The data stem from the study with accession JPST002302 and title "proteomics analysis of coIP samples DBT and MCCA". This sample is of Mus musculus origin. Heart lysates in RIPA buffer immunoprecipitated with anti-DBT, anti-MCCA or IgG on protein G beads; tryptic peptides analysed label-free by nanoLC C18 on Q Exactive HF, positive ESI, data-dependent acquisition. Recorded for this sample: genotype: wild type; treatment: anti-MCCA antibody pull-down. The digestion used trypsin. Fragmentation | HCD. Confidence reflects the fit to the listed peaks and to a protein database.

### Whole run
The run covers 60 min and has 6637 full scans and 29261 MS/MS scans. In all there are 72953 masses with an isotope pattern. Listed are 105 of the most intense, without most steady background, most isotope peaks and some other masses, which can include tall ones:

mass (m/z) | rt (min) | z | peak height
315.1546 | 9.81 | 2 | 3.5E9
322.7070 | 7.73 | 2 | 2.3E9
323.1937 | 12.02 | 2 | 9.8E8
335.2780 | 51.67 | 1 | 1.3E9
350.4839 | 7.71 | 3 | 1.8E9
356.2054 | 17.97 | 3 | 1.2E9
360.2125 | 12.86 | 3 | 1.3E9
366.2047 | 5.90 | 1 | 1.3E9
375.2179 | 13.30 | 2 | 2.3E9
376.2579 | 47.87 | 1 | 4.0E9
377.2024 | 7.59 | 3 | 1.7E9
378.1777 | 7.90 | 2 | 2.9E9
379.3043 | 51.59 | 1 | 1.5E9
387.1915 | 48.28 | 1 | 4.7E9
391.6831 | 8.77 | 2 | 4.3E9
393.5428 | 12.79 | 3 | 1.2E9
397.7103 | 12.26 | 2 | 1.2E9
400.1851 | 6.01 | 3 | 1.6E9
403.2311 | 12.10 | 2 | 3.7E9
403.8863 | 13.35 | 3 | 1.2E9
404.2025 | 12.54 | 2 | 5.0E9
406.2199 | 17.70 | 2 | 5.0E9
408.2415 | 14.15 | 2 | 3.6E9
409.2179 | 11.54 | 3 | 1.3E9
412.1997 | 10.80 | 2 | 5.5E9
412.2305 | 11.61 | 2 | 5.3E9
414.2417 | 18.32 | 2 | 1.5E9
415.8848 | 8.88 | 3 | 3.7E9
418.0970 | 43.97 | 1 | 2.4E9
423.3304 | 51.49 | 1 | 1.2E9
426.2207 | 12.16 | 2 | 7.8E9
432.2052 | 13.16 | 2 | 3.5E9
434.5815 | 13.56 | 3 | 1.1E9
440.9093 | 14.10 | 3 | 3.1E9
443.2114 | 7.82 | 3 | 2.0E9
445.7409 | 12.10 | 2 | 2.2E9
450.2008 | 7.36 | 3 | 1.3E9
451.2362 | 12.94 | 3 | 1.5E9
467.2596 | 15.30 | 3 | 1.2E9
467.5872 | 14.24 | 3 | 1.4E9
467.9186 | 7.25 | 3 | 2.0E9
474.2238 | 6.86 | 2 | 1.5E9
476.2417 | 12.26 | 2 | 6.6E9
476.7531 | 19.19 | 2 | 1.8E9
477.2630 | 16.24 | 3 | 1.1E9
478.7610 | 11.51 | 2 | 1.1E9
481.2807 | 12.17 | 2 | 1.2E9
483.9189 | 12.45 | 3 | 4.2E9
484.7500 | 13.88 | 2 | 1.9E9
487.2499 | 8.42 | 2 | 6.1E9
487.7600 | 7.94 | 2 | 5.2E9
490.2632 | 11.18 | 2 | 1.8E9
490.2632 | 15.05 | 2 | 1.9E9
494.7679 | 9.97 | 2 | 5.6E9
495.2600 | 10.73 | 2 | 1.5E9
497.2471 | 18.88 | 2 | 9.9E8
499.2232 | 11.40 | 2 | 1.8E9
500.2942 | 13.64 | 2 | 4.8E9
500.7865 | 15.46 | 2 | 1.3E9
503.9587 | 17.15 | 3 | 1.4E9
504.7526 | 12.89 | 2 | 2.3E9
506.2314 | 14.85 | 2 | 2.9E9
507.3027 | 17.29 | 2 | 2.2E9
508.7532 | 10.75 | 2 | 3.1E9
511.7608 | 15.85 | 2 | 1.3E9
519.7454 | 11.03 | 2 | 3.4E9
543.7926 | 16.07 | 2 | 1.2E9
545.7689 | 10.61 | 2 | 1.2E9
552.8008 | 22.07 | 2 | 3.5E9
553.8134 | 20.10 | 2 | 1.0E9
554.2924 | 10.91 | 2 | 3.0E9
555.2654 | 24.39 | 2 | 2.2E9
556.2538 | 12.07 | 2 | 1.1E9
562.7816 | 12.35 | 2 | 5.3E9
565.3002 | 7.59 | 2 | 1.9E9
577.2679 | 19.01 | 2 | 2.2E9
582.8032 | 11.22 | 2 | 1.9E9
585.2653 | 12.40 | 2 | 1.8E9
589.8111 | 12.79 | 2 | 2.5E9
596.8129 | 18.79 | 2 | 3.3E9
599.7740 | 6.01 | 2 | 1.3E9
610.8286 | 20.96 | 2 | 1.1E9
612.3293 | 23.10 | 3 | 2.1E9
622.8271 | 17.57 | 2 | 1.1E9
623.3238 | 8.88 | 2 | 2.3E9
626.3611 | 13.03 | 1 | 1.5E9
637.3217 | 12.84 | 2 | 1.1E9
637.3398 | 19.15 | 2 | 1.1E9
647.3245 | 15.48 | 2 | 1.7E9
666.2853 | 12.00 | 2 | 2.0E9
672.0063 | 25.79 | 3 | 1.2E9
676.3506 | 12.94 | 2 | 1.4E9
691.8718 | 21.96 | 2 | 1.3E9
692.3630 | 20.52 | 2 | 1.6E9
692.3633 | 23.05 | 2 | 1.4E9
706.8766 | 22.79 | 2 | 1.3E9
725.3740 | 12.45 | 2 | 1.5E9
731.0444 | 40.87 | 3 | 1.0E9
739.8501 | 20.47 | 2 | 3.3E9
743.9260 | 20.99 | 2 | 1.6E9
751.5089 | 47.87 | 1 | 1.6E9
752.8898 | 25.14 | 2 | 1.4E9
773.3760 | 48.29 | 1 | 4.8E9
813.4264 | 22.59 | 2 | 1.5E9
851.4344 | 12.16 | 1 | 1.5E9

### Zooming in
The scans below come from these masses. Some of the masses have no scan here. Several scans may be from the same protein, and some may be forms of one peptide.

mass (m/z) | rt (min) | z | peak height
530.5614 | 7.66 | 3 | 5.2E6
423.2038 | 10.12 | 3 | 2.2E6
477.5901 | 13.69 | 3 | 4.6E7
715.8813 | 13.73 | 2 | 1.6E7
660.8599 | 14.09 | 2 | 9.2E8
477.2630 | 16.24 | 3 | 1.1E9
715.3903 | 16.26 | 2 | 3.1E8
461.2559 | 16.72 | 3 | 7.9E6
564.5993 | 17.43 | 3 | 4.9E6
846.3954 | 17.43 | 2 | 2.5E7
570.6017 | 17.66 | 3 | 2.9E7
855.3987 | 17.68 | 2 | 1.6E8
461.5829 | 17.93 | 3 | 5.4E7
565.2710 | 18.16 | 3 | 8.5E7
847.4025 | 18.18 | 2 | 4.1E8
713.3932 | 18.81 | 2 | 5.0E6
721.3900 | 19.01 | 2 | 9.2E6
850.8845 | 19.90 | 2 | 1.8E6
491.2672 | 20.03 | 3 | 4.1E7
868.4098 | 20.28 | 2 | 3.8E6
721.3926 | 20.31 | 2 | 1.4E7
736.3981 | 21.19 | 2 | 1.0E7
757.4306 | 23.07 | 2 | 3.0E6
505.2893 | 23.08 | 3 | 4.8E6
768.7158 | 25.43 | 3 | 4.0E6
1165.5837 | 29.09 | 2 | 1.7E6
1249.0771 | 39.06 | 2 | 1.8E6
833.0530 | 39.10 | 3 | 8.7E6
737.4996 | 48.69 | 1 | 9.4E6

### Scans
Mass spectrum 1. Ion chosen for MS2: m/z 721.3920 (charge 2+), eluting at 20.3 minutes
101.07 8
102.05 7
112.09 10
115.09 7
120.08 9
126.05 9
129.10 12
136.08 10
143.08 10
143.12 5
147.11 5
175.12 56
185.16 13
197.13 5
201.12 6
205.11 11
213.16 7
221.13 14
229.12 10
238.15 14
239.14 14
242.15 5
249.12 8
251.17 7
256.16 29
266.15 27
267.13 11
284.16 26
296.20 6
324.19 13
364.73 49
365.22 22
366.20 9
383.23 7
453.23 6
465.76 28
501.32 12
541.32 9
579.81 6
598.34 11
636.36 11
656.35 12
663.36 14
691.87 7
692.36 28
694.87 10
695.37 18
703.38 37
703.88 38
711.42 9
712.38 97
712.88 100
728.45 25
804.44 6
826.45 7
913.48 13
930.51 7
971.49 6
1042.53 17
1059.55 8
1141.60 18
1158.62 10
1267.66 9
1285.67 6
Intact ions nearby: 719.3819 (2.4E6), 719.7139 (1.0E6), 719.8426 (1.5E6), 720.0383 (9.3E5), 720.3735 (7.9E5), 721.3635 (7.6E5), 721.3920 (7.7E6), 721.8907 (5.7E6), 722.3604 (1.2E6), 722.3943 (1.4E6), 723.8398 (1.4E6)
Fragment ions:
- Q immonium, 101.07
- E immonium, 102.05
- R-NH3 immonium, 112.09
- a1, 143.08
- y1, 175.12
- int LV-CO, 185.16
- int VE-CO, 201.12
- int LV, 213.16
- int VE, 229.12
- a2, 256.16
- b2-H2O, 266.15
- b2-NH3, 267.13
- b2, 284.16
- y6^2+, 364.73
- b3-H2O, 365.22
- b3-NH3, 366.20
- b3, 383.23
- y8^2+, 465.76
- y4, 501.32
- y10^2+, 579.81
- y5-NH3, 598.34
- y11^2+, 636.36
- y6-NH3, 711.42
- precursor-H2O^2+, 712.38
- precursor-NH3^2+, 712.88
- y6, 728.45
- y7-NH3, 826.45
- y8-NH3, 913.48
- y8, 930.51
- y9-NH3, 1042.53
- y9, 1059.55
- y10-NH3, 1141.60
- y10, 1158.62
- b11, 1267.66
Rank 1: (ac)-QLVESDINGLRR, very weak; else (ac)-QLVESDLNGLRR, very weak

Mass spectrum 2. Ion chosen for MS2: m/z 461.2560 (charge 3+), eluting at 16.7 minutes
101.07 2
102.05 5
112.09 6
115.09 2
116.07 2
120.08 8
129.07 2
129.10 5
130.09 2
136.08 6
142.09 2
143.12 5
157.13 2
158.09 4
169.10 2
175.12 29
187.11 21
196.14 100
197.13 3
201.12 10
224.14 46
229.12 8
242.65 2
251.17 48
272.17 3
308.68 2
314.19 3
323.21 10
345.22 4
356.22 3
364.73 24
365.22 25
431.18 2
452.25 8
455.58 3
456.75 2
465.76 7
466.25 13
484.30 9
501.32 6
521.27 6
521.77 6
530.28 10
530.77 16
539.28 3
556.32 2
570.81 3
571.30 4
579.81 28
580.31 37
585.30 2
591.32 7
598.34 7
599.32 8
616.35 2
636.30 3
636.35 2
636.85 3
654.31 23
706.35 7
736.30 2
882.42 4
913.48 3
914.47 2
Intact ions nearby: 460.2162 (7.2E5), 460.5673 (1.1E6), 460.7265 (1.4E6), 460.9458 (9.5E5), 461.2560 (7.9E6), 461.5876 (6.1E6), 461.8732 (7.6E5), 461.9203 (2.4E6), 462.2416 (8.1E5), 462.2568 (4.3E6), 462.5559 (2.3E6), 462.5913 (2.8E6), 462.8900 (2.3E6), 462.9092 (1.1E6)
Fragment ions: none made
Rank 1: unassigned

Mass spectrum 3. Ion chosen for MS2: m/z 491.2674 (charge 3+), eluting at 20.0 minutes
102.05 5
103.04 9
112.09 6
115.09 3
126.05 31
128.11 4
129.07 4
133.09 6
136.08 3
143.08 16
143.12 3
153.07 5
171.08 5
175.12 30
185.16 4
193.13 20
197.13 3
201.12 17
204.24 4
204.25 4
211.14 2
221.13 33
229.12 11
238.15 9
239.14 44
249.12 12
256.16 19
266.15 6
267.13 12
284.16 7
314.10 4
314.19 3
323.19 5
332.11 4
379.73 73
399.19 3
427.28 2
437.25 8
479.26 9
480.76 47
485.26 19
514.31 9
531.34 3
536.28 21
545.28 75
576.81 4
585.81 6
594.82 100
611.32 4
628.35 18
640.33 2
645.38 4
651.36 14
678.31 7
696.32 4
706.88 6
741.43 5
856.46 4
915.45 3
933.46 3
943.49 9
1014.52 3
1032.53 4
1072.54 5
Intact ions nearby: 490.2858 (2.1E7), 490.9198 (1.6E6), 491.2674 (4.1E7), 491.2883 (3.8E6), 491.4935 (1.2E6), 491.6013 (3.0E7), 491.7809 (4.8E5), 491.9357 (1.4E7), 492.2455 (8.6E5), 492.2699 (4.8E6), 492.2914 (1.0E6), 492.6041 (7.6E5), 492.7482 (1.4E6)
Fragment ions:
- E immonium, 102.05
- R-NH3 immonium, 112.09
- a1, 143.08
- b1, 171.08
- y1, 175.12
- int SL, 201.12
- int VE, 229.12
- a2, 256.16
- b2-H2O, 266.15
- b2-NH3, 267.13
- b2, 284.16
- int ESD-H2O, 314.10
- y2-NH3, 314.19
- y5^2+, 323.19
- int ESD, 332.11
- y6^2+, 379.73
- y3-NH3, 427.28
- y7^2+, 437.25
- y8^2+, 480.76
- precursor-H2O^3+, 485.26
- y4-NH3, 514.31
- y4, 531.34
- y9-H2O^2+, 536.28
- y9^2+, 545.28
- y10-H2O^2+, 585.81
- y10^2+, 594.82
- y5-NH3, 628.35
- b11-H2O^2+, 640.33
- y5, 645.38
- y11^2+, 651.36
- b6-H2O, 696.32
- y6-NH3, 741.43
- y7-NH3, 856.46
- y8-NH3, 943.49
- y9-NH3, 1072.54
Rank 1: (ac)-QLVESDINSLRR, strong

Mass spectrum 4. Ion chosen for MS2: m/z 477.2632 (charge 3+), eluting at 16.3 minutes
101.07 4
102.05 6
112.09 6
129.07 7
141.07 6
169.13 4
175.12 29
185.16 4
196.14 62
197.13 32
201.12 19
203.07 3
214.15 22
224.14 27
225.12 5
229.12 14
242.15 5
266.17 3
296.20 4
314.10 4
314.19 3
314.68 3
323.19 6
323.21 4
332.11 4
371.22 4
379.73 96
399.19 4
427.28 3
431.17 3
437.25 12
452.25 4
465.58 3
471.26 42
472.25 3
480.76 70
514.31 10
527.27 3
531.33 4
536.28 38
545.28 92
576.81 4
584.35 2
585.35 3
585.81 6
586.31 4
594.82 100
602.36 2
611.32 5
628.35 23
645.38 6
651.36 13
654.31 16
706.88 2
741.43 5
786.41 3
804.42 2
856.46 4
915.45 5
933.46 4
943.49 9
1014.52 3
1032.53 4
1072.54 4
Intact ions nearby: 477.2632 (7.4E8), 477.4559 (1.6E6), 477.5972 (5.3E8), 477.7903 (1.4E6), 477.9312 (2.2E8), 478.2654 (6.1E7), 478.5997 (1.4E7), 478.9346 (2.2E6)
Compared with scan 3, this peptide measures about 42.01 Da lighter. The peaks in common include that scan's y5, y5^2+, y6^2+, y7^2+, y8^2+, y9^2+, y10^2+ and y11^2+. Moved by the same mass: scan 3's b2 to 242.15.
Fragment ions:
- a1, 101.07
- E immonium, 102.05
- R-NH3 immonium, 112.09
- y1, 175.12
- int SL, 201.12
- int SD, 203.07
- a2, 214.15
- b2-H2O, 224.14
- b2-NH3, 225.12
- int VE, 229.12
- b2, 242.15
- y4^2+, 266.17
- int ESD-H2O, 314.10
- y2-NH3, 314.19
- y5-NH3^2+, 314.68
- y5^2+, 323.19
- b3-H2O, 323.21
- int ESD, 332.11
- y6-NH3^2+, 371.22
- y6^2+, 379.73
- y3-NH3, 427.28
- int VESD, 431.17
- y7^2+, 437.25
- b4-H2O, 452.25
- precursor-H2O^3+, 471.26
- y8-NH3^2+, 472.25
- y8^2+, 480.76
- y4-NH3, 514.31
- y4, 531.33
- y9-H2O^2+, 536.28
- y9^2+, 545.28
- y10-H2O^2+, 585.81
- y10-NH3^2+, 586.31
- y10^2+, 594.82
- y5-NH3, 628.35
- y5, 645.38
- y11^2+, 651.36
- b6-H2O, 654.31
- y6-NH3, 741.43
- y7-NH3, 856.46
- y8-NH3, 943.49
- y9-NH3, 1072.54
Rank 1: QLVESDINSLRR, very strong

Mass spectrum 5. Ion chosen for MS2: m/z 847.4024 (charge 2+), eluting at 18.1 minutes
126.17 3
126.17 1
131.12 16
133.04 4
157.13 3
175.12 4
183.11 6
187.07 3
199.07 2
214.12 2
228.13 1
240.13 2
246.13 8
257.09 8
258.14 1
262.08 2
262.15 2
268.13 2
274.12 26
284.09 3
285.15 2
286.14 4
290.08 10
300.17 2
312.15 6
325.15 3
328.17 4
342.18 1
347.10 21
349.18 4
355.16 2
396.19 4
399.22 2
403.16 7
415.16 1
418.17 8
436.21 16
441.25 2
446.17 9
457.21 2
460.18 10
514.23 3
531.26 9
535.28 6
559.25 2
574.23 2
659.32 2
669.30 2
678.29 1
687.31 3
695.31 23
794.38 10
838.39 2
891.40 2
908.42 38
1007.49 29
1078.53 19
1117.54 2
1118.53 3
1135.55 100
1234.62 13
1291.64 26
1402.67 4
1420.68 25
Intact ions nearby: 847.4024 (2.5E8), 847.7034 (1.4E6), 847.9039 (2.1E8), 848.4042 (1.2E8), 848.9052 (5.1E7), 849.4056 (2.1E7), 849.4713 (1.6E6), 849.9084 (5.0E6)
Fragment ions:
- C(cam) immonium, 133.04
- y1, 175.12
- int EG, 187.07
- int VN, 214.12
- int VGA, 228.13
- a2, 246.13
- int C(cam)E-CO, 262.08
- y2, 262.15
- int EGV-H2O, 268.13
- b2, 274.12
- int AVN, 285.15
- int EGV, 286.14
- int C(cam)E, 290.08
- int GAVN, 342.18
- int C(cam)EG, 347.10
- y3, 349.18
- b3, 403.16
- y4, 436.21
- int C(cam)EGV, 446.17
- b4, 460.18
- y10-NH3^2+, 531.26
- y5, 535.28
- b5, 559.25
- a7, 659.32
- b7-H2O, 669.30
- y6-NH3, 678.29
- b7, 687.31
- y6, 695.31
- y7, 794.38
- precursor-H2O^2+, 838.39
- y8-NH3, 891.40
- y8, 908.42
- y9, 1007.49
- y10, 1078.53
- y11-H2O, 1117.54
- y11-NH3, 1118.53
- y11, 1135.55
- y12, 1234.62
- y13, 1291.64
- y14-H2O, 1402.67
- y14, 1420.68
Rank 1: LC(cam)EGVGAVNVC(cam)VSSSR, very strong

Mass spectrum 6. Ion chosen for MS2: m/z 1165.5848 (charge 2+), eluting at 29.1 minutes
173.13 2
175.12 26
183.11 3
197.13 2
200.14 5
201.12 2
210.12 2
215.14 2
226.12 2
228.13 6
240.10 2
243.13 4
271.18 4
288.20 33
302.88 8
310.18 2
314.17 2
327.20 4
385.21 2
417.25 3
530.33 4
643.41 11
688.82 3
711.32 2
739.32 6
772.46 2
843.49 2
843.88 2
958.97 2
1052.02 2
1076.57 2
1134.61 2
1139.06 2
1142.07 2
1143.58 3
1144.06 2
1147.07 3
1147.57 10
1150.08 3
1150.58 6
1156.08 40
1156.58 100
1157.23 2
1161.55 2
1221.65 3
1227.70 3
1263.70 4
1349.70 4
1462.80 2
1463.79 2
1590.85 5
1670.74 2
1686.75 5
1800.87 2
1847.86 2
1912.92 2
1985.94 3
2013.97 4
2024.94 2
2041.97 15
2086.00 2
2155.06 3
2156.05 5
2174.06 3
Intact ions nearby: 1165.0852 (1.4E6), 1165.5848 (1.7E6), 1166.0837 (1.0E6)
Fragment ions: none made
Rank 1: unknown

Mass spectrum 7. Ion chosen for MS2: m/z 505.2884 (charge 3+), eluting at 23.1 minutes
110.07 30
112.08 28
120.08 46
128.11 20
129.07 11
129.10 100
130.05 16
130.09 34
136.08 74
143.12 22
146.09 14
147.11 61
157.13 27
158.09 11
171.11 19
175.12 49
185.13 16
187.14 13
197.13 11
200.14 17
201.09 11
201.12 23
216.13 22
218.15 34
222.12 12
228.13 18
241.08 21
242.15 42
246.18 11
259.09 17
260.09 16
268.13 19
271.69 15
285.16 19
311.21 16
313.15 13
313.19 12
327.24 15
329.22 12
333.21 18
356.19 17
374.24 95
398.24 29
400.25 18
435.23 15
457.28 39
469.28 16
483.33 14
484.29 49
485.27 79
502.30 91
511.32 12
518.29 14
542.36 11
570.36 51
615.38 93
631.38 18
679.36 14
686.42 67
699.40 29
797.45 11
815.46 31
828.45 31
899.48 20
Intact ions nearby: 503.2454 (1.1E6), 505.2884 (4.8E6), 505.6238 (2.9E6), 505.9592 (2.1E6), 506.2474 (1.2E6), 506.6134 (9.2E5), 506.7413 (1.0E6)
Fragment ions:
- int AG, 129.07
- y1-H2O, 129.10
- y1-NH3, 130.09
- int GL-CO, 143.12
- y1, 147.11
- int LA-CO, 157.13
- int GL, 171.11
- int LA, 185.13
- y2-H2O, 200.14
- int EA, 201.09
- y2-NH3, 201.12
- b2, 216.13
- y2, 218.15
- int K(fo)A, 228.13
- int EE-H2O, 241.08
- int LQ, 242.15
- int EE, 259.09
- int QK(fo), 285.16
- b3-H2O, 311.21
- int ALQ, 313.19
- b3, 329.22
- int QK(fo)A, 356.19
- y3, 374.24
- int LQK(fo), 398.24
- b4, 400.25
- b5, 457.28
- int ALQK(fo), 469.28
- y4-H2O, 484.29
- y4-NH3, 485.27
- y4, 502.30
- a6, 542.36
- b6, 570.36
- y5, 615.38
- y6, 686.42
- b7, 699.40
- y7-H2O, 797.45
- y7, 815.46
- b8, 828.45
- b9, 899.48
Rank 1: SKLAGLEEALQK(fo)AK, strong

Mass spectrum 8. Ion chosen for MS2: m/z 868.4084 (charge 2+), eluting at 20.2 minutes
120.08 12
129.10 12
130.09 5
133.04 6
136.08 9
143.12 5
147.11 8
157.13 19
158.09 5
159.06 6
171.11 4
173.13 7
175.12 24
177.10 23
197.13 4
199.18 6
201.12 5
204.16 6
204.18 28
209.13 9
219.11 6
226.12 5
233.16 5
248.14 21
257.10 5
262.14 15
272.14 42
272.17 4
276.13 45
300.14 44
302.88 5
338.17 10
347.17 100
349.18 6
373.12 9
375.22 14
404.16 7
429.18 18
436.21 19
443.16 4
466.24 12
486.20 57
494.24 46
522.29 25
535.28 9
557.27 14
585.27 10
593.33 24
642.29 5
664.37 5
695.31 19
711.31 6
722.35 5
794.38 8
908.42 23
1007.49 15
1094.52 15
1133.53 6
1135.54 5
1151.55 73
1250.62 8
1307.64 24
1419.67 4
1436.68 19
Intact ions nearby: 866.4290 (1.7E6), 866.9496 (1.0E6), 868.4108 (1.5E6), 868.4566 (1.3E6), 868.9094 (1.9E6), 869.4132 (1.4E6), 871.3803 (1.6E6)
Fragment ions:
- C(cam) immonium, 133.04
- y1-NH3, 158.09
- y1, 175.12
- a2, 272.14
- b2, 300.14
- y3, 349.18
- b3, 429.18
- y4, 436.21
- b4, 486.20
- y5, 535.28
- a5, 557.27
- b5, 585.27
- b6, 642.29
- y6, 695.31
- b7-H2O, 711.31
- y7, 794.38
- y8, 908.42
- y9, 1007.49
- y10, 1094.52
- y11-H2O, 1133.53
- y11, 1151.55
- y12, 1250.62
- y13, 1307.64
- y14, 1436.68
Rank 1: (+26)-LC(cam)EGVGSVNVC(cam)VSSSR, strong

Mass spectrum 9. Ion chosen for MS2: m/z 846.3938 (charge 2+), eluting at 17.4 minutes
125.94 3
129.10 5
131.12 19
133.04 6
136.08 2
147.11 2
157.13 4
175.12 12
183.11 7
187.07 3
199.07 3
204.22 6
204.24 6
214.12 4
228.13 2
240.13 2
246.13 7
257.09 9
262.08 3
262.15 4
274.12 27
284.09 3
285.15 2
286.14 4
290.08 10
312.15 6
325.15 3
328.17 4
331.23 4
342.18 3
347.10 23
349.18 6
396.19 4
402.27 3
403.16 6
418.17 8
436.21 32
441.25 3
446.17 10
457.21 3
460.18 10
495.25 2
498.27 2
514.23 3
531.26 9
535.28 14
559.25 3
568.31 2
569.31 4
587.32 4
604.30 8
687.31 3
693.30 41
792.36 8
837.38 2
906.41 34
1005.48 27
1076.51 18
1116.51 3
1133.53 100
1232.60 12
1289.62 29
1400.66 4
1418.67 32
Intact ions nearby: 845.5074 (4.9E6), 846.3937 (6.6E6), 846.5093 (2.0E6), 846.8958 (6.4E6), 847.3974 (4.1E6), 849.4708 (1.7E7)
Relative to scan 8, the neutral mass is about 44.03 Da lighter. The peaks in common include that scan's y1, y3, y4 and y5.
Fragment ions:
- C(cam) immonium, 133.04
- y1, 175.12
- int EG, 187.07
- int VN, 214.12
- a2, 246.13
- int C(cam)E-CO, 262.08
- y2, 262.15
- b2, 274.12
- int EGV, 286.14
- int C(cam)E, 290.08
- int C(cam)EG, 347.10
- y3, 349.18
- b3, 403.16
- y4, 436.21
- int C(cam)EGV, 446.17
- b4, 460.18
- a5, 531.26
- y5, 535.28
- b5, 559.25
- precursor-H2O^2+, 837.38
- y10, 1076.51
- y11-NH3, 1116.51
- y11, 1133.53
- y12, 1232.60
- y13, 1289.62
- y14-H2O, 1400.66
- y14, 1418.67
Rank 1: LC(cam)EGVGS(-h2o)VNVC(cam)VSSSR, strong

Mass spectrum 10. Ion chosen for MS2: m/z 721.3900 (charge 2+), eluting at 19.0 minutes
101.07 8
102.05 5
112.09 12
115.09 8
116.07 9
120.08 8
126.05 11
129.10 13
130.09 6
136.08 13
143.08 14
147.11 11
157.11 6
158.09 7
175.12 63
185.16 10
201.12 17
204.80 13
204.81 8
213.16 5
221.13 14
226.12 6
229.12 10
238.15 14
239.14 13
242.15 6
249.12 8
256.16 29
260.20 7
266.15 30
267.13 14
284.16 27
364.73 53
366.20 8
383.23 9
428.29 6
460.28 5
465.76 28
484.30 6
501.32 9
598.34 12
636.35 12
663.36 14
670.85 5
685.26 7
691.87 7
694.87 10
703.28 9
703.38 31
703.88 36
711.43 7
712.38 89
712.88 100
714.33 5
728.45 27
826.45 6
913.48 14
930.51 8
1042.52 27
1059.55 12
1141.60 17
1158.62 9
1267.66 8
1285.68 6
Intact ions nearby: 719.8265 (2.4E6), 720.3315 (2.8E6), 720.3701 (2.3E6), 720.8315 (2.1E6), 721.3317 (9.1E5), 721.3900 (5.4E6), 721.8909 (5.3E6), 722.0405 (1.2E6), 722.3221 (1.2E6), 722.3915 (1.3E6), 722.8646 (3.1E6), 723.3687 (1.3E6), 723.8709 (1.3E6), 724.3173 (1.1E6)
Fragment ions:
- Q immonium, 101.07
- E immonium, 102.05
- R-NH3 immonium, 112.09
- a1, 143.08
- y1-H2O, 157.11
- y1-NH3, 158.09
- y1, 175.12
- int LV-CO, 185.16
- int VE-CO, 201.12
- int LV, 213.16
- int VE, 229.12
- a2, 256.16
- b2-H2O, 266.15
- b2-NH3, 267.13
- b2, 284.16
- y6^2+, 364.73
- b3-NH3, 366.20
- b3, 383.23
- y8^2+, 465.76
- y4-NH3, 484.30
- y4, 501.32
- y5-NH3, 598.34
- y11^2+, 636.35
- y6-NH3, 711.43
- precursor-H2O^2+, 712.38
- precursor-NH3^2+, 712.88
- b6, 714.33
- y6, 728.45
- y7-NH3, 826.45
- y8-NH3, 913.48
- y8, 930.51
- y9-NH3, 1042.52
- y9, 1059.55
- y10-NH3, 1141.60
- y10, 1158.62
- b11, 1267.66
Rank 1: (ac)-QLVESDINGLRR, weak; else (ac)-QLVESDLNGLRR, weak

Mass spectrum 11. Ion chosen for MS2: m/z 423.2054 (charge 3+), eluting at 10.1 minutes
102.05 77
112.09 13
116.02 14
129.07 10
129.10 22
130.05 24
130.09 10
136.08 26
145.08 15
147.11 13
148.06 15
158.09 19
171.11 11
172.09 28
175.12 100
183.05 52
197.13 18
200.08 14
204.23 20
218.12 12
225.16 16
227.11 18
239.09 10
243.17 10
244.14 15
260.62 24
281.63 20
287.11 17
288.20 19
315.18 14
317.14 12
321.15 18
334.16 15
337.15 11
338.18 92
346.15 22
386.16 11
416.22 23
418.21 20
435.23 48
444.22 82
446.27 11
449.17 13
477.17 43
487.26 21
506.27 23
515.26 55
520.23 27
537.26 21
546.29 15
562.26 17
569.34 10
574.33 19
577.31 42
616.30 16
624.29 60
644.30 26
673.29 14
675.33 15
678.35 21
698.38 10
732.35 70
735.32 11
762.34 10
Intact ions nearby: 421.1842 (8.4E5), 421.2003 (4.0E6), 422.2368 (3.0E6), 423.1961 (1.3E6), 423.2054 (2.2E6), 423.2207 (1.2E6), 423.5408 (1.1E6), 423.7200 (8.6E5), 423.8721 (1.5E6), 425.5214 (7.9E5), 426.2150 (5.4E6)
Fragment ions:
- R-NH3 immonium, 112.09
- Y immonium, 136.08
- y1-NH3, 158.09
- y1, 175.12
- y3^2+, 218.12
- b3^2+, 239.09
- b4-NH3^2+, 287.11
- b2, 317.14
- y2-NH3, 321.15
- b5-H2O^2+, 337.15
- y2, 338.18
- b5^2+, 346.15
- y3-NH3, 418.21
- y3, 435.23
- a3, 449.17
- b3, 477.17
- y4, 506.27
- y5, 577.31
- b5-H2O, 673.29
- y6, 678.35
- b6, 762.34
Rank 1: RC(cam)C(cam)ITAAPYR, very strong

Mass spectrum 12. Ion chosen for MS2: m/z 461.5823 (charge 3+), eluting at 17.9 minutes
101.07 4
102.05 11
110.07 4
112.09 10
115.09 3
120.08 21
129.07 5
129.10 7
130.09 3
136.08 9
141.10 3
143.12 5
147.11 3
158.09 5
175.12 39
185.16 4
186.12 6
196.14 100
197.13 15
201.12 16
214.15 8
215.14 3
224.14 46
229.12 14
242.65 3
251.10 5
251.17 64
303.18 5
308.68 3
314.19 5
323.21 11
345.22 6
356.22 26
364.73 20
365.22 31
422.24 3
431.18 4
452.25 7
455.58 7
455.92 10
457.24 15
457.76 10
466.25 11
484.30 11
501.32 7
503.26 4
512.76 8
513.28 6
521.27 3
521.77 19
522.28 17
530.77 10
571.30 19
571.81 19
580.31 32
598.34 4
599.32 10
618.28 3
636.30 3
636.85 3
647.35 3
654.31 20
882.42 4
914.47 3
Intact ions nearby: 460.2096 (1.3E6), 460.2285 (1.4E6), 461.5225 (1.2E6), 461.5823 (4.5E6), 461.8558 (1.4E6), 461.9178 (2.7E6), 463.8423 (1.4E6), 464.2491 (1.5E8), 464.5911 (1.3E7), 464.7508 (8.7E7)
Fragment ions: none made
Rank 1: unidentified

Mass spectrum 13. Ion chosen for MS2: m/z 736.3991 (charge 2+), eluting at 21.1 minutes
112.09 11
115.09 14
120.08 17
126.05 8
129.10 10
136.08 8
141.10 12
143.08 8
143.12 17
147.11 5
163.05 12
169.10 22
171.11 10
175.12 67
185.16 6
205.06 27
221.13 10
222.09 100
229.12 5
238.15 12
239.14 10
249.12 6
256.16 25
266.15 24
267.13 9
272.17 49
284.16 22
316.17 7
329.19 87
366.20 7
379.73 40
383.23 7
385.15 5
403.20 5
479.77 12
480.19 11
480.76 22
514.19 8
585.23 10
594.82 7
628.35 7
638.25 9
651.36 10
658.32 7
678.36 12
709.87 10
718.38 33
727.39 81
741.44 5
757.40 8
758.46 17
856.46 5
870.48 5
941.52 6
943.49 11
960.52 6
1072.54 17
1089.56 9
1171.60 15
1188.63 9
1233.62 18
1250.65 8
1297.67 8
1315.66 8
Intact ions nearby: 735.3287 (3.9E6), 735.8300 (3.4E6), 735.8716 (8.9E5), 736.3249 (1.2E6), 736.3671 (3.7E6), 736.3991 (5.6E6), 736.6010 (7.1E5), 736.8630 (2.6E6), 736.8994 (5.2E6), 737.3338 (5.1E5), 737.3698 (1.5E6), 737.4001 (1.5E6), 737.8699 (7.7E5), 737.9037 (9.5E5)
Same neutral mass as scan 3, in a different charge state. Recurring here: scan 3's b2, y1, y6^2+, y8^2+, y10^2+ and y11^2+.
Fragment ions:
- R-NH3 immonium, 112.09
- a1, 143.08
- y1, 175.12
- int VE, 229.12
- a2, 256.16
- b2-H2O, 266.15
- b2-NH3, 267.13
- b2, 284.16
- b3-NH3, 366.20
- y6^2+, 379.73
- b3, 383.23
- y8^2+, 480.76
- y10^2+, 594.82
- y5-NH3, 628.35
- y11^2+, 651.36
- precursor-H2O^2+, 727.39
- y6-NH3, 741.44
- y6, 758.46
- y7-NH3, 856.46
- y8-NH3, 943.49
- y8, 960.52
- y9-NH3, 1072.54
- y9, 1089.56
- y10-NH3, 1171.60
- y10, 1188.63
- b11, 1297.67
Rank 1: (ac)-QLVESDINSLRR, moderate

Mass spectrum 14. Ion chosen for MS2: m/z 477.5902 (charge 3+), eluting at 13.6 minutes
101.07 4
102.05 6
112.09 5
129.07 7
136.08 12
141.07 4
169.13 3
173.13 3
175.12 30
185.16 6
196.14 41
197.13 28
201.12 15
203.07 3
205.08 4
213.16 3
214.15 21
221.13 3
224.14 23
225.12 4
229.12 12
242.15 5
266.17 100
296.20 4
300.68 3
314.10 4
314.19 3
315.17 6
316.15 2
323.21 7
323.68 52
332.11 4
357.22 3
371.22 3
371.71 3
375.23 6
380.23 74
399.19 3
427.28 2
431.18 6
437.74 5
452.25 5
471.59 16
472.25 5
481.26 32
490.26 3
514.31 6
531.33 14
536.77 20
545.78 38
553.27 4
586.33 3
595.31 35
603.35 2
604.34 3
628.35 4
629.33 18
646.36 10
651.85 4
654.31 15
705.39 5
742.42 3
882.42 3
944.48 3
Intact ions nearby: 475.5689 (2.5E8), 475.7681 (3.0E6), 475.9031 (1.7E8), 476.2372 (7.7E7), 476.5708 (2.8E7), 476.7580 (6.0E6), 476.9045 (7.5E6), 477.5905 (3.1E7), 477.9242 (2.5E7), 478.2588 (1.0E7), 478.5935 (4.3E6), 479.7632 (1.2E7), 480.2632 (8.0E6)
Compared with scan 4, the neutral mass is about 0.98 Da heavier. Recurring here: scan 4's b2, y1, y4 and y4^2+. Moved by the same mass, divided by the ion's charge: scan 4's y5 to 646.36, y5^2+ to 323.68, y6^2+ to 380.23, y7^2+ to 437.74, y8^2+ to 481.26.
Fragment ions:
- a1, 101.07
- E immonium, 102.05
- R-NH3 immonium, 112.09
- int SL-CO, 173.13
- y1, 175.12
- int LV-CO, 185.16
- int SL, 201.12
- int SD, 203.07
- int LV, 213.16
- a2, 214.15
- b2-H2O, 224.14
- b2-NH3, 225.12
- int VE, 229.12
- b2, 242.15
- y4^2+, 266.17
- int ESD-H2O, 314.10
- y2-NH3, 314.19
- y5-NH3^2+, 315.17
- int VES, 316.15
- b3-H2O, 323.21
- y5^2+, 323.68
- int ESD, 332.11
- int SLR, 357.22
- y6-H2O^2+, 371.22
- y6-NH3^2+, 371.71
- y6^2+, 380.23
- y3-NH3, 427.28
- int VESD, 431.18
- y7^2+, 437.74
- b4-H2O, 452.25
- precursor-H2O^3+, 471.59
- y8-H2O^2+, 472.25
- y8^2+, 481.26
- y4-NH3, 514.31
- y4, 531.33
- y9-H2O^2+, 536.77
- y9^2+, 545.78
- y10^2+, 595.31
- y5-H2O, 628.35
- y5-NH3, 629.33
- y5, 646.36
- y11^2+, 651.85
- b6-H2O, 654.31
- y6-NH3, 742.42
- b8-H2O, 882.42
- y8-NH3, 944.48
Rank 1: QLVESDIN(deam)SLRR, very strong

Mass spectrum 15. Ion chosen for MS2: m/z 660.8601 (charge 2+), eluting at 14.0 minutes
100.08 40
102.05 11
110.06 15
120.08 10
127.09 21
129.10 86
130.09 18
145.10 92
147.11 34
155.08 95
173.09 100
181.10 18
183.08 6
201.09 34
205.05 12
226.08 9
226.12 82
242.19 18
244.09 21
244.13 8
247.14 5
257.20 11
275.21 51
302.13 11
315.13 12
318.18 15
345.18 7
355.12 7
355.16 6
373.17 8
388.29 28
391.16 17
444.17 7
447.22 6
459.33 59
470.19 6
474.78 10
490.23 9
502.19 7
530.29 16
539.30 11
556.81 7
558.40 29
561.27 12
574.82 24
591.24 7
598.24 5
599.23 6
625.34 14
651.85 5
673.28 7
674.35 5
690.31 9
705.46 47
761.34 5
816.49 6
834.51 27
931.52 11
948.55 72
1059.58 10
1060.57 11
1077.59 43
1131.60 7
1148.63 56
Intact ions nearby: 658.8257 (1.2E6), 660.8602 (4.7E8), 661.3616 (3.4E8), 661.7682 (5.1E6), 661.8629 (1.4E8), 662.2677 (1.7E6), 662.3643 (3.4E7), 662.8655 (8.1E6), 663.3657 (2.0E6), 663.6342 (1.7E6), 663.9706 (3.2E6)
Fragment ions: none made
Rank 1: unassigned

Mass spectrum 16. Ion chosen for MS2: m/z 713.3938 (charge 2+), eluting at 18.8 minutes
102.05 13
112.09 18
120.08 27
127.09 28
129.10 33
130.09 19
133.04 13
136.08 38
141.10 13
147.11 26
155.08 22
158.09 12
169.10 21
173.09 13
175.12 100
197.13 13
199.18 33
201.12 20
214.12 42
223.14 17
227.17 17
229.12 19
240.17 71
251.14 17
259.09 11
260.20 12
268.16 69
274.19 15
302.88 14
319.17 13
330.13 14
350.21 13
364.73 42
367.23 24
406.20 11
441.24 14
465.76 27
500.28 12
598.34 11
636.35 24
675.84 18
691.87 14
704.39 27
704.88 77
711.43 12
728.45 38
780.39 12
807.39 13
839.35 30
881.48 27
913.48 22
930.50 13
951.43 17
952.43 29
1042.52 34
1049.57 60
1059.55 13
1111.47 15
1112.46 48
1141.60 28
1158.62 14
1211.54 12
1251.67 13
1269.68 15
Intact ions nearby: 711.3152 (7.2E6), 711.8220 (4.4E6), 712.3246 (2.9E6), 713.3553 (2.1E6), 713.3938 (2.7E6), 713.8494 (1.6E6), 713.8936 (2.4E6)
Fragment ions:
- E immonium, 102.05
- R-NH3 immonium, 112.09
- a1, 127.09
- b1, 155.08
- y1-NH3, 158.09
- y1, 175.12
- int VE-CO, 201.12
- int VE, 229.12
- a2, 240.17
- b2-NH3, 251.14
- b2, 268.16
- b3-NH3, 350.21
- y6^2+, 364.73
- b3, 367.23
- y8^2+, 465.76
- y5-NH3, 598.34
- y11^2+, 636.35
- precursor-H2O^2+, 704.39
- precursor-NH3^2+, 704.88
- y6-NH3, 711.43
- y6, 728.45
- y8-NH3, 913.48
- y8, 930.50
- y9-NH3, 1042.52
- y9, 1059.55
- y10-NH3, 1141.60
- y10, 1158.62
- b11, 1251.67
Rank 1: (+26)-QLVESDINGLRR, weak; else (+26)-QLVESDLNGLRR, weak

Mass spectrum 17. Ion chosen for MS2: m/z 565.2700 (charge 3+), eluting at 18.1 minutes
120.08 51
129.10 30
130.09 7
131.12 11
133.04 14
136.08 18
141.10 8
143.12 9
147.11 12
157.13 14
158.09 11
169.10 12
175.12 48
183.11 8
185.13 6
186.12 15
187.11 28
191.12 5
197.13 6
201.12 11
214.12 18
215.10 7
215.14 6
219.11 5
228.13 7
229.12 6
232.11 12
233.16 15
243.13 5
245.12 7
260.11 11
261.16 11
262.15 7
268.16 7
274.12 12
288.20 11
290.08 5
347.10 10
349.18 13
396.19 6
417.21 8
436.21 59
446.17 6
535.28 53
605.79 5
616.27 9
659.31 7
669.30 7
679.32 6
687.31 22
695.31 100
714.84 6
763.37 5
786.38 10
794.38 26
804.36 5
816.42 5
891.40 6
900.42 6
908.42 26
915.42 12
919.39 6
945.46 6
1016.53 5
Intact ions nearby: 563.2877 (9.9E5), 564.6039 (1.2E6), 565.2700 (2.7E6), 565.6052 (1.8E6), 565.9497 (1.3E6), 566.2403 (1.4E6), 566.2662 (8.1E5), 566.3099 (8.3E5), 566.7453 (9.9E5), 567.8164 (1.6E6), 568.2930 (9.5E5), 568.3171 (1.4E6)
The same neutral mass as scan 5, at another charge and at about the same time. Recurring here: that scan's y1, y2, y3, y4, y5, y6, y7 and y8.
Fragment ions:
- C(cam) immonium, 133.04
- y1-NH3, 158.09
- int VS-H2O, 169.10
- y1, 175.12
- int VN-CO, 186.12
- int VS, 187.11
- int VN, 214.12
- int VGA, 228.13
- int VC(cam)-CO, 232.11
- y2-NH3, 245.12
- int VC(cam), 260.11
- y2, 262.15
- b2, 274.12
- int C(cam)E, 290.08
- int C(cam)EG, 347.10
- y3, 349.18
- y4, 436.21
- int C(cam)EGV, 446.17
- y5, 535.28
- b6, 616.27
- a7, 659.31
- b7-H2O, 669.30
- b7, 687.31
- y6, 695.31
- b8, 786.38
- y7, 794.38
- y8-NH3, 891.40
- b9, 900.42
- y8, 908.42
Rank 1: LC(cam)EGVGAVNVC(cam)VSSSR, very strong

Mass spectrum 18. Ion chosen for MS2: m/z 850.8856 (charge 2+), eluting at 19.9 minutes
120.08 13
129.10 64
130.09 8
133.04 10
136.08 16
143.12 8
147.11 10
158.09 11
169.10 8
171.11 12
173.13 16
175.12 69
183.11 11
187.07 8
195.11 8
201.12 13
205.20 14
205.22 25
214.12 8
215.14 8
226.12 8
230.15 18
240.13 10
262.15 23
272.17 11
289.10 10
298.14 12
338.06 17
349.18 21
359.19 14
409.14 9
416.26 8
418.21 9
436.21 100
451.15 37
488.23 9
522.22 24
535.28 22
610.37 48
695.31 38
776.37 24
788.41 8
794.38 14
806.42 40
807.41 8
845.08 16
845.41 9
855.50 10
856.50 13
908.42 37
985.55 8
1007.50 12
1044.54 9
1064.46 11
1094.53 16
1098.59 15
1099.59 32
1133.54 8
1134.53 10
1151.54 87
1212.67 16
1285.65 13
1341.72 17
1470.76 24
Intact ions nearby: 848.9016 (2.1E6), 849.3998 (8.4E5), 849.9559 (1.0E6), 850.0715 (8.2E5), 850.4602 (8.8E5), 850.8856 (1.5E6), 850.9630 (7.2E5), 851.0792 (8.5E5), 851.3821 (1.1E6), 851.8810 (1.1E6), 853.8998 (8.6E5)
Relative to scan 9, the neutral mass is about 8.98 Da heavier. Shared peaks include scan 9's y1, y2, y3, y4 and y5.
Fragment ions:
- C(cam) immonium, 133.04
- y1-NH3, 158.09
- y1, 175.12
- int EG, 187.07
- int VN, 214.12
- y2, 262.15
- int C(triox)EG, 338.06
- y3, 349.18
- y4-H2O, 418.21
- y4, 436.21
- b4, 451.15
- y5, 535.28
- y6, 695.31
- y7-H2O, 776.37
- y7, 794.38
- y8, 908.42
- y9, 1007.50
- y10, 1094.53
- y11-H2O, 1133.54
- y11-NH3, 1134.53
- y11, 1151.54
Rank 1: LC(triox)EGVGSVNVC(cam)VSSSR, strong

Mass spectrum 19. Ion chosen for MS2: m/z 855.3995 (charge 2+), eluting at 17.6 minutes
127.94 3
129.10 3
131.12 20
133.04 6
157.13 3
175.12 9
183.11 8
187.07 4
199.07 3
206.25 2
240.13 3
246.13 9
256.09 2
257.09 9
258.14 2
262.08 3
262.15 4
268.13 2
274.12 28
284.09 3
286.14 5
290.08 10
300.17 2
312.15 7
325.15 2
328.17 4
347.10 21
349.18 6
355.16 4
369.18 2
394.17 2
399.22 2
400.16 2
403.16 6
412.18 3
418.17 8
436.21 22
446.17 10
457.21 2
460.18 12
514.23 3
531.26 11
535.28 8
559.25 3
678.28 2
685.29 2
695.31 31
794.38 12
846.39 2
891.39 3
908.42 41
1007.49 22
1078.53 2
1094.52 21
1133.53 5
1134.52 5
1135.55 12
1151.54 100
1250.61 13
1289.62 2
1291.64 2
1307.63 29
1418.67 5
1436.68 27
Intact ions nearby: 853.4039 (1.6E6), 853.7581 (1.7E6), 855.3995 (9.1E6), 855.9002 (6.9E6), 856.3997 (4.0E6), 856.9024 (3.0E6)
Compared with scan 18, the neutral mass is about 9.03 Da heavier. The peaks in common include scan 18's y4, y5, y6, y7, y8, y9, y10 and y11. Shifted by that mass: that scan's b4 to 460.18.
Fragment ions:
- C(cam) immonium, 133.04
- y1, 175.12
- int EG, 187.07
- a2, 246.13
- int C(cam)E-CO, 262.08
- y2, 262.15
- int EGV-H2O, 268.13
- b2, 274.12
- int EGV, 286.14
- int C(cam)E, 290.08
- int C(cam)EG, 347.10
- y3, 349.18
- b3, 403.16
- y4, 436.21
- int C(cam)EGV, 446.17
- b4, 460.18
- a5, 531.26
- y5, 535.28
- b5, 559.25
- y6-NH3, 678.28
- b7-H2O, 685.29
- y6, 695.31
- y7, 794.38
- precursor-H2O^2+, 846.39
- y8-NH3, 891.39
- y8, 908.42
- y9, 1007.49
- y10, 1094.52
- y11-H2O, 1133.53
- y11-NH3, 1134.52
- y11, 1151.54
- y12, 1250.61
- y13-H2O, 1289.62
- y13, 1307.63
- y14-H2O, 1418.67
- y14, 1436.68
Rank 1: LC(cam)EGVGSVNVC(cam)VSSSR, very strong

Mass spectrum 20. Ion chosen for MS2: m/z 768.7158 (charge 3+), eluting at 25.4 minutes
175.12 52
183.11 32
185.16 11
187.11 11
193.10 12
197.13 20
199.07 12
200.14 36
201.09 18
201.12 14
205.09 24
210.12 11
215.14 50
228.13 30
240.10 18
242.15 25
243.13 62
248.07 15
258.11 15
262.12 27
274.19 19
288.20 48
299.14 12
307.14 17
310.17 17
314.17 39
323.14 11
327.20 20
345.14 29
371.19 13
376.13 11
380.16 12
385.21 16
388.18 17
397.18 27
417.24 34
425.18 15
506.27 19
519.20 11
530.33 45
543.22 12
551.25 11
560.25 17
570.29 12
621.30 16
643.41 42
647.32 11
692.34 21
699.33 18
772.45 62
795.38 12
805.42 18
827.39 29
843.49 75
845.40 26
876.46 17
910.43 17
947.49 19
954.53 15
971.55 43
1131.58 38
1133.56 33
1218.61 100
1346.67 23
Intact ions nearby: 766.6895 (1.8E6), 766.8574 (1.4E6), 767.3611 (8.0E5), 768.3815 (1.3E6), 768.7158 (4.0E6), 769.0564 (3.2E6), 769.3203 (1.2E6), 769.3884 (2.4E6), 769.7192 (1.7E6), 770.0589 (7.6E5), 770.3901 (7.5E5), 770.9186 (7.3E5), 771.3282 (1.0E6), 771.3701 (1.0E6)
Fragment ions:
- y1, 175.12
- int VS, 187.11
- a2, 200.14
- int AE, 201.09
- b2-H2O, 210.12
- int EI-CO, 215.14
- b2, 228.13
- int EQ-H2O, 240.10
- int QL, 242.15
- int EI, 243.13
- int SC(cam), 248.07
- int EQ, 258.11
- y2, 288.20
- b3-NH3, 310.17
- int AEI, 314.17
- b3, 327.20
- int SEQ, 345.14
- int EQL, 371.19
- int QSC(cam), 376.13
- y3, 417.24
- y4, 530.33
- b6-H2O, 570.29
- y5, 643.41
- b7-H2O, 699.33
- y6, 772.45
- b8-H2O, 827.39
- y7, 843.49
- b8, 845.40
- y8-NH3, 954.53
- y8, 971.55
- y9, 1131.58
- y10, 1218.61
- y11, 1346.67
Rank 1: QVVSSSEQLQSC(cam)QAEIIELR, strong

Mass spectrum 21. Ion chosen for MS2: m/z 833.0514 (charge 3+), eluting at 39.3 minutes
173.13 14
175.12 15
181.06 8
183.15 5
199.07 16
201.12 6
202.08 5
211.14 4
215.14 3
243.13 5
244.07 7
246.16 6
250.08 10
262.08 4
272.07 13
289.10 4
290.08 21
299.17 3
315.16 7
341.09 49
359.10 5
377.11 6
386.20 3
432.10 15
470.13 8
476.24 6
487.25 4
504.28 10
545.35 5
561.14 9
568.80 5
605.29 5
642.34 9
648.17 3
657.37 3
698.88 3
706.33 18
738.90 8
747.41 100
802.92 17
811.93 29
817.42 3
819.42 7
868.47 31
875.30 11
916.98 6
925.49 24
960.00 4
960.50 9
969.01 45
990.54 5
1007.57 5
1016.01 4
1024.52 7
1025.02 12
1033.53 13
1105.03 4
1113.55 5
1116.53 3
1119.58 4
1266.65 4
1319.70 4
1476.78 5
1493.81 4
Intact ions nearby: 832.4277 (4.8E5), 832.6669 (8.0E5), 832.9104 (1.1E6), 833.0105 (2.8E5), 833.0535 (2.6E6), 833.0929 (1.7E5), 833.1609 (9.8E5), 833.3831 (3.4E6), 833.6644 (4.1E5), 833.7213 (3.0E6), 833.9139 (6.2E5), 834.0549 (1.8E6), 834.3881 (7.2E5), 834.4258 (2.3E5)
Fragment ions:
- y1, 175.12
- int PL-CO, 183.15
- int SN, 202.08
- int PL, 211.14
- int TL, 215.14
- int LE, 243.13
- a2, 244.07
- int C(cam)E-CO, 262.08
- b2, 272.07
- int C(cam)E, 290.08
- int SNL, 315.16
- int C(cam)ES-H2O, 359.10
- int C(cam)ES, 377.11
- b3, 432.10
- int EPLF, 487.25
- y8^2+, 504.28
- y4, 545.35
- b4, 561.14
- y9^2+, 568.80
- y10^2+, 642.34
- b5, 648.17
- y5-NH3, 657.37
- y11^2+, 698.88
- y12-NH3^2+, 738.90
- y12^2+, 747.41
- y13-H2O^2+, 802.92
- y13^2+, 811.93
- y14^2+, 868.47
- b7, 875.30
- y15-NH3^2+, 916.98
- y15^2+, 925.49
- y16-H2O^2+, 960.00
- y16-NH3^2+, 960.50
- y16^2+, 969.01
- y8-NH3, 990.54
- y8, 1007.57
- y17-H2O^2+, 1024.52
- y17-NH3^2+, 1025.02
- y17^2+, 1033.53
- y18-NH3^2+, 1105.03
- y18^2+, 1113.55
- y9-NH3, 1119.58
- y10-NH3, 1266.65
- y12-NH3, 1476.78
- y12, 1493.81
Rank 1: (pyro)-QC(cam)C(cam)ESNLEPLFEGYIETLRR, very strong

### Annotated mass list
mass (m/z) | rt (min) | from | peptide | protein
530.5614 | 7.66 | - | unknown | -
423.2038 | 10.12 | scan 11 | RC(cam)C(cam)ITAAPYR | -
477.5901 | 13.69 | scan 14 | QLVESDIN(deam)SLRR | -
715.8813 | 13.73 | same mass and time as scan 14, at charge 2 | QLVESDIN(deam)SLRR | -
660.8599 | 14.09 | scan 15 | unknown | -
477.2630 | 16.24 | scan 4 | QLVESDINSLRR | -
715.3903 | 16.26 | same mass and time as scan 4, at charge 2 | QLVESDINSLRR | -
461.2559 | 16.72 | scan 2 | unknown | -
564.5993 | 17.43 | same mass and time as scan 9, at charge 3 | LC(cam)EGVGS(-h2o)VNVC(cam)VSSSR | Krt86 (or a close relative), a contaminant
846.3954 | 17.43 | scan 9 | LC(cam)EGVGS(-h2o)VNVC(cam)VSSSR | Krt86 (or a close relative), a contaminant
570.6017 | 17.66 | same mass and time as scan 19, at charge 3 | LC(cam)EGVGSVNVC(cam)VSSSR | Krt86 (or a close relative), a contaminant
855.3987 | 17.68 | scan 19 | LC(cam)EGVGSVNVC(cam)VSSSR | Krt86 (or a close relative), a contaminant
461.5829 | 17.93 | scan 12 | unknown | -
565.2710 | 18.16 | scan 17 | LC(cam)EGVGAVNVC(cam)VSSSR | -
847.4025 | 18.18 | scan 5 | LC(cam)EGVGAVNVC(cam)VSSSR | -
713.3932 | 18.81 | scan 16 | (+26)-QLVESDINGLRR (I or L uncertain) | -
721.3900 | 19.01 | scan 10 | (ac)-QLVESDINGLRR (only a guess) | -
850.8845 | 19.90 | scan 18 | LC(triox)EGVGSVNVC(cam)VSSSR | Krt86 (or a close relative), a contaminant
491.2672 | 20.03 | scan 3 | (ac)-QLVESDINSLRR | -
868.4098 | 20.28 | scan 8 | (+26)-LC(cam)EGVGSVNVC(cam)VSSSR | Krt86 (or a close relative), a contaminant
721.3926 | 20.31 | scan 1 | (ac)-QLVESDINGLRR (only a guess) | -
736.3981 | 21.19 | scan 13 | (ac)-QLVESDINSLRR (uncertain) | -
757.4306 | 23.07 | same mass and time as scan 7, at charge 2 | SKLAGLEEALQK(fo)AK | -
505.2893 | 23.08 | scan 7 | SKLAGLEEALQK(fo)AK | -
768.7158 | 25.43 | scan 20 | QVVSSSEQLQSC(cam)QAEIIELR | -
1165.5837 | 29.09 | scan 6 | unknown | -
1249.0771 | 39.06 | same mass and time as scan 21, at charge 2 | (pyro)-QC(cam)C(cam)ESNLEPLFEGYIETLRR | -
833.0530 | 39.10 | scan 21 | (pyro)-QC(cam)C(cam)ESNLEPLFEGYIETLRR | -
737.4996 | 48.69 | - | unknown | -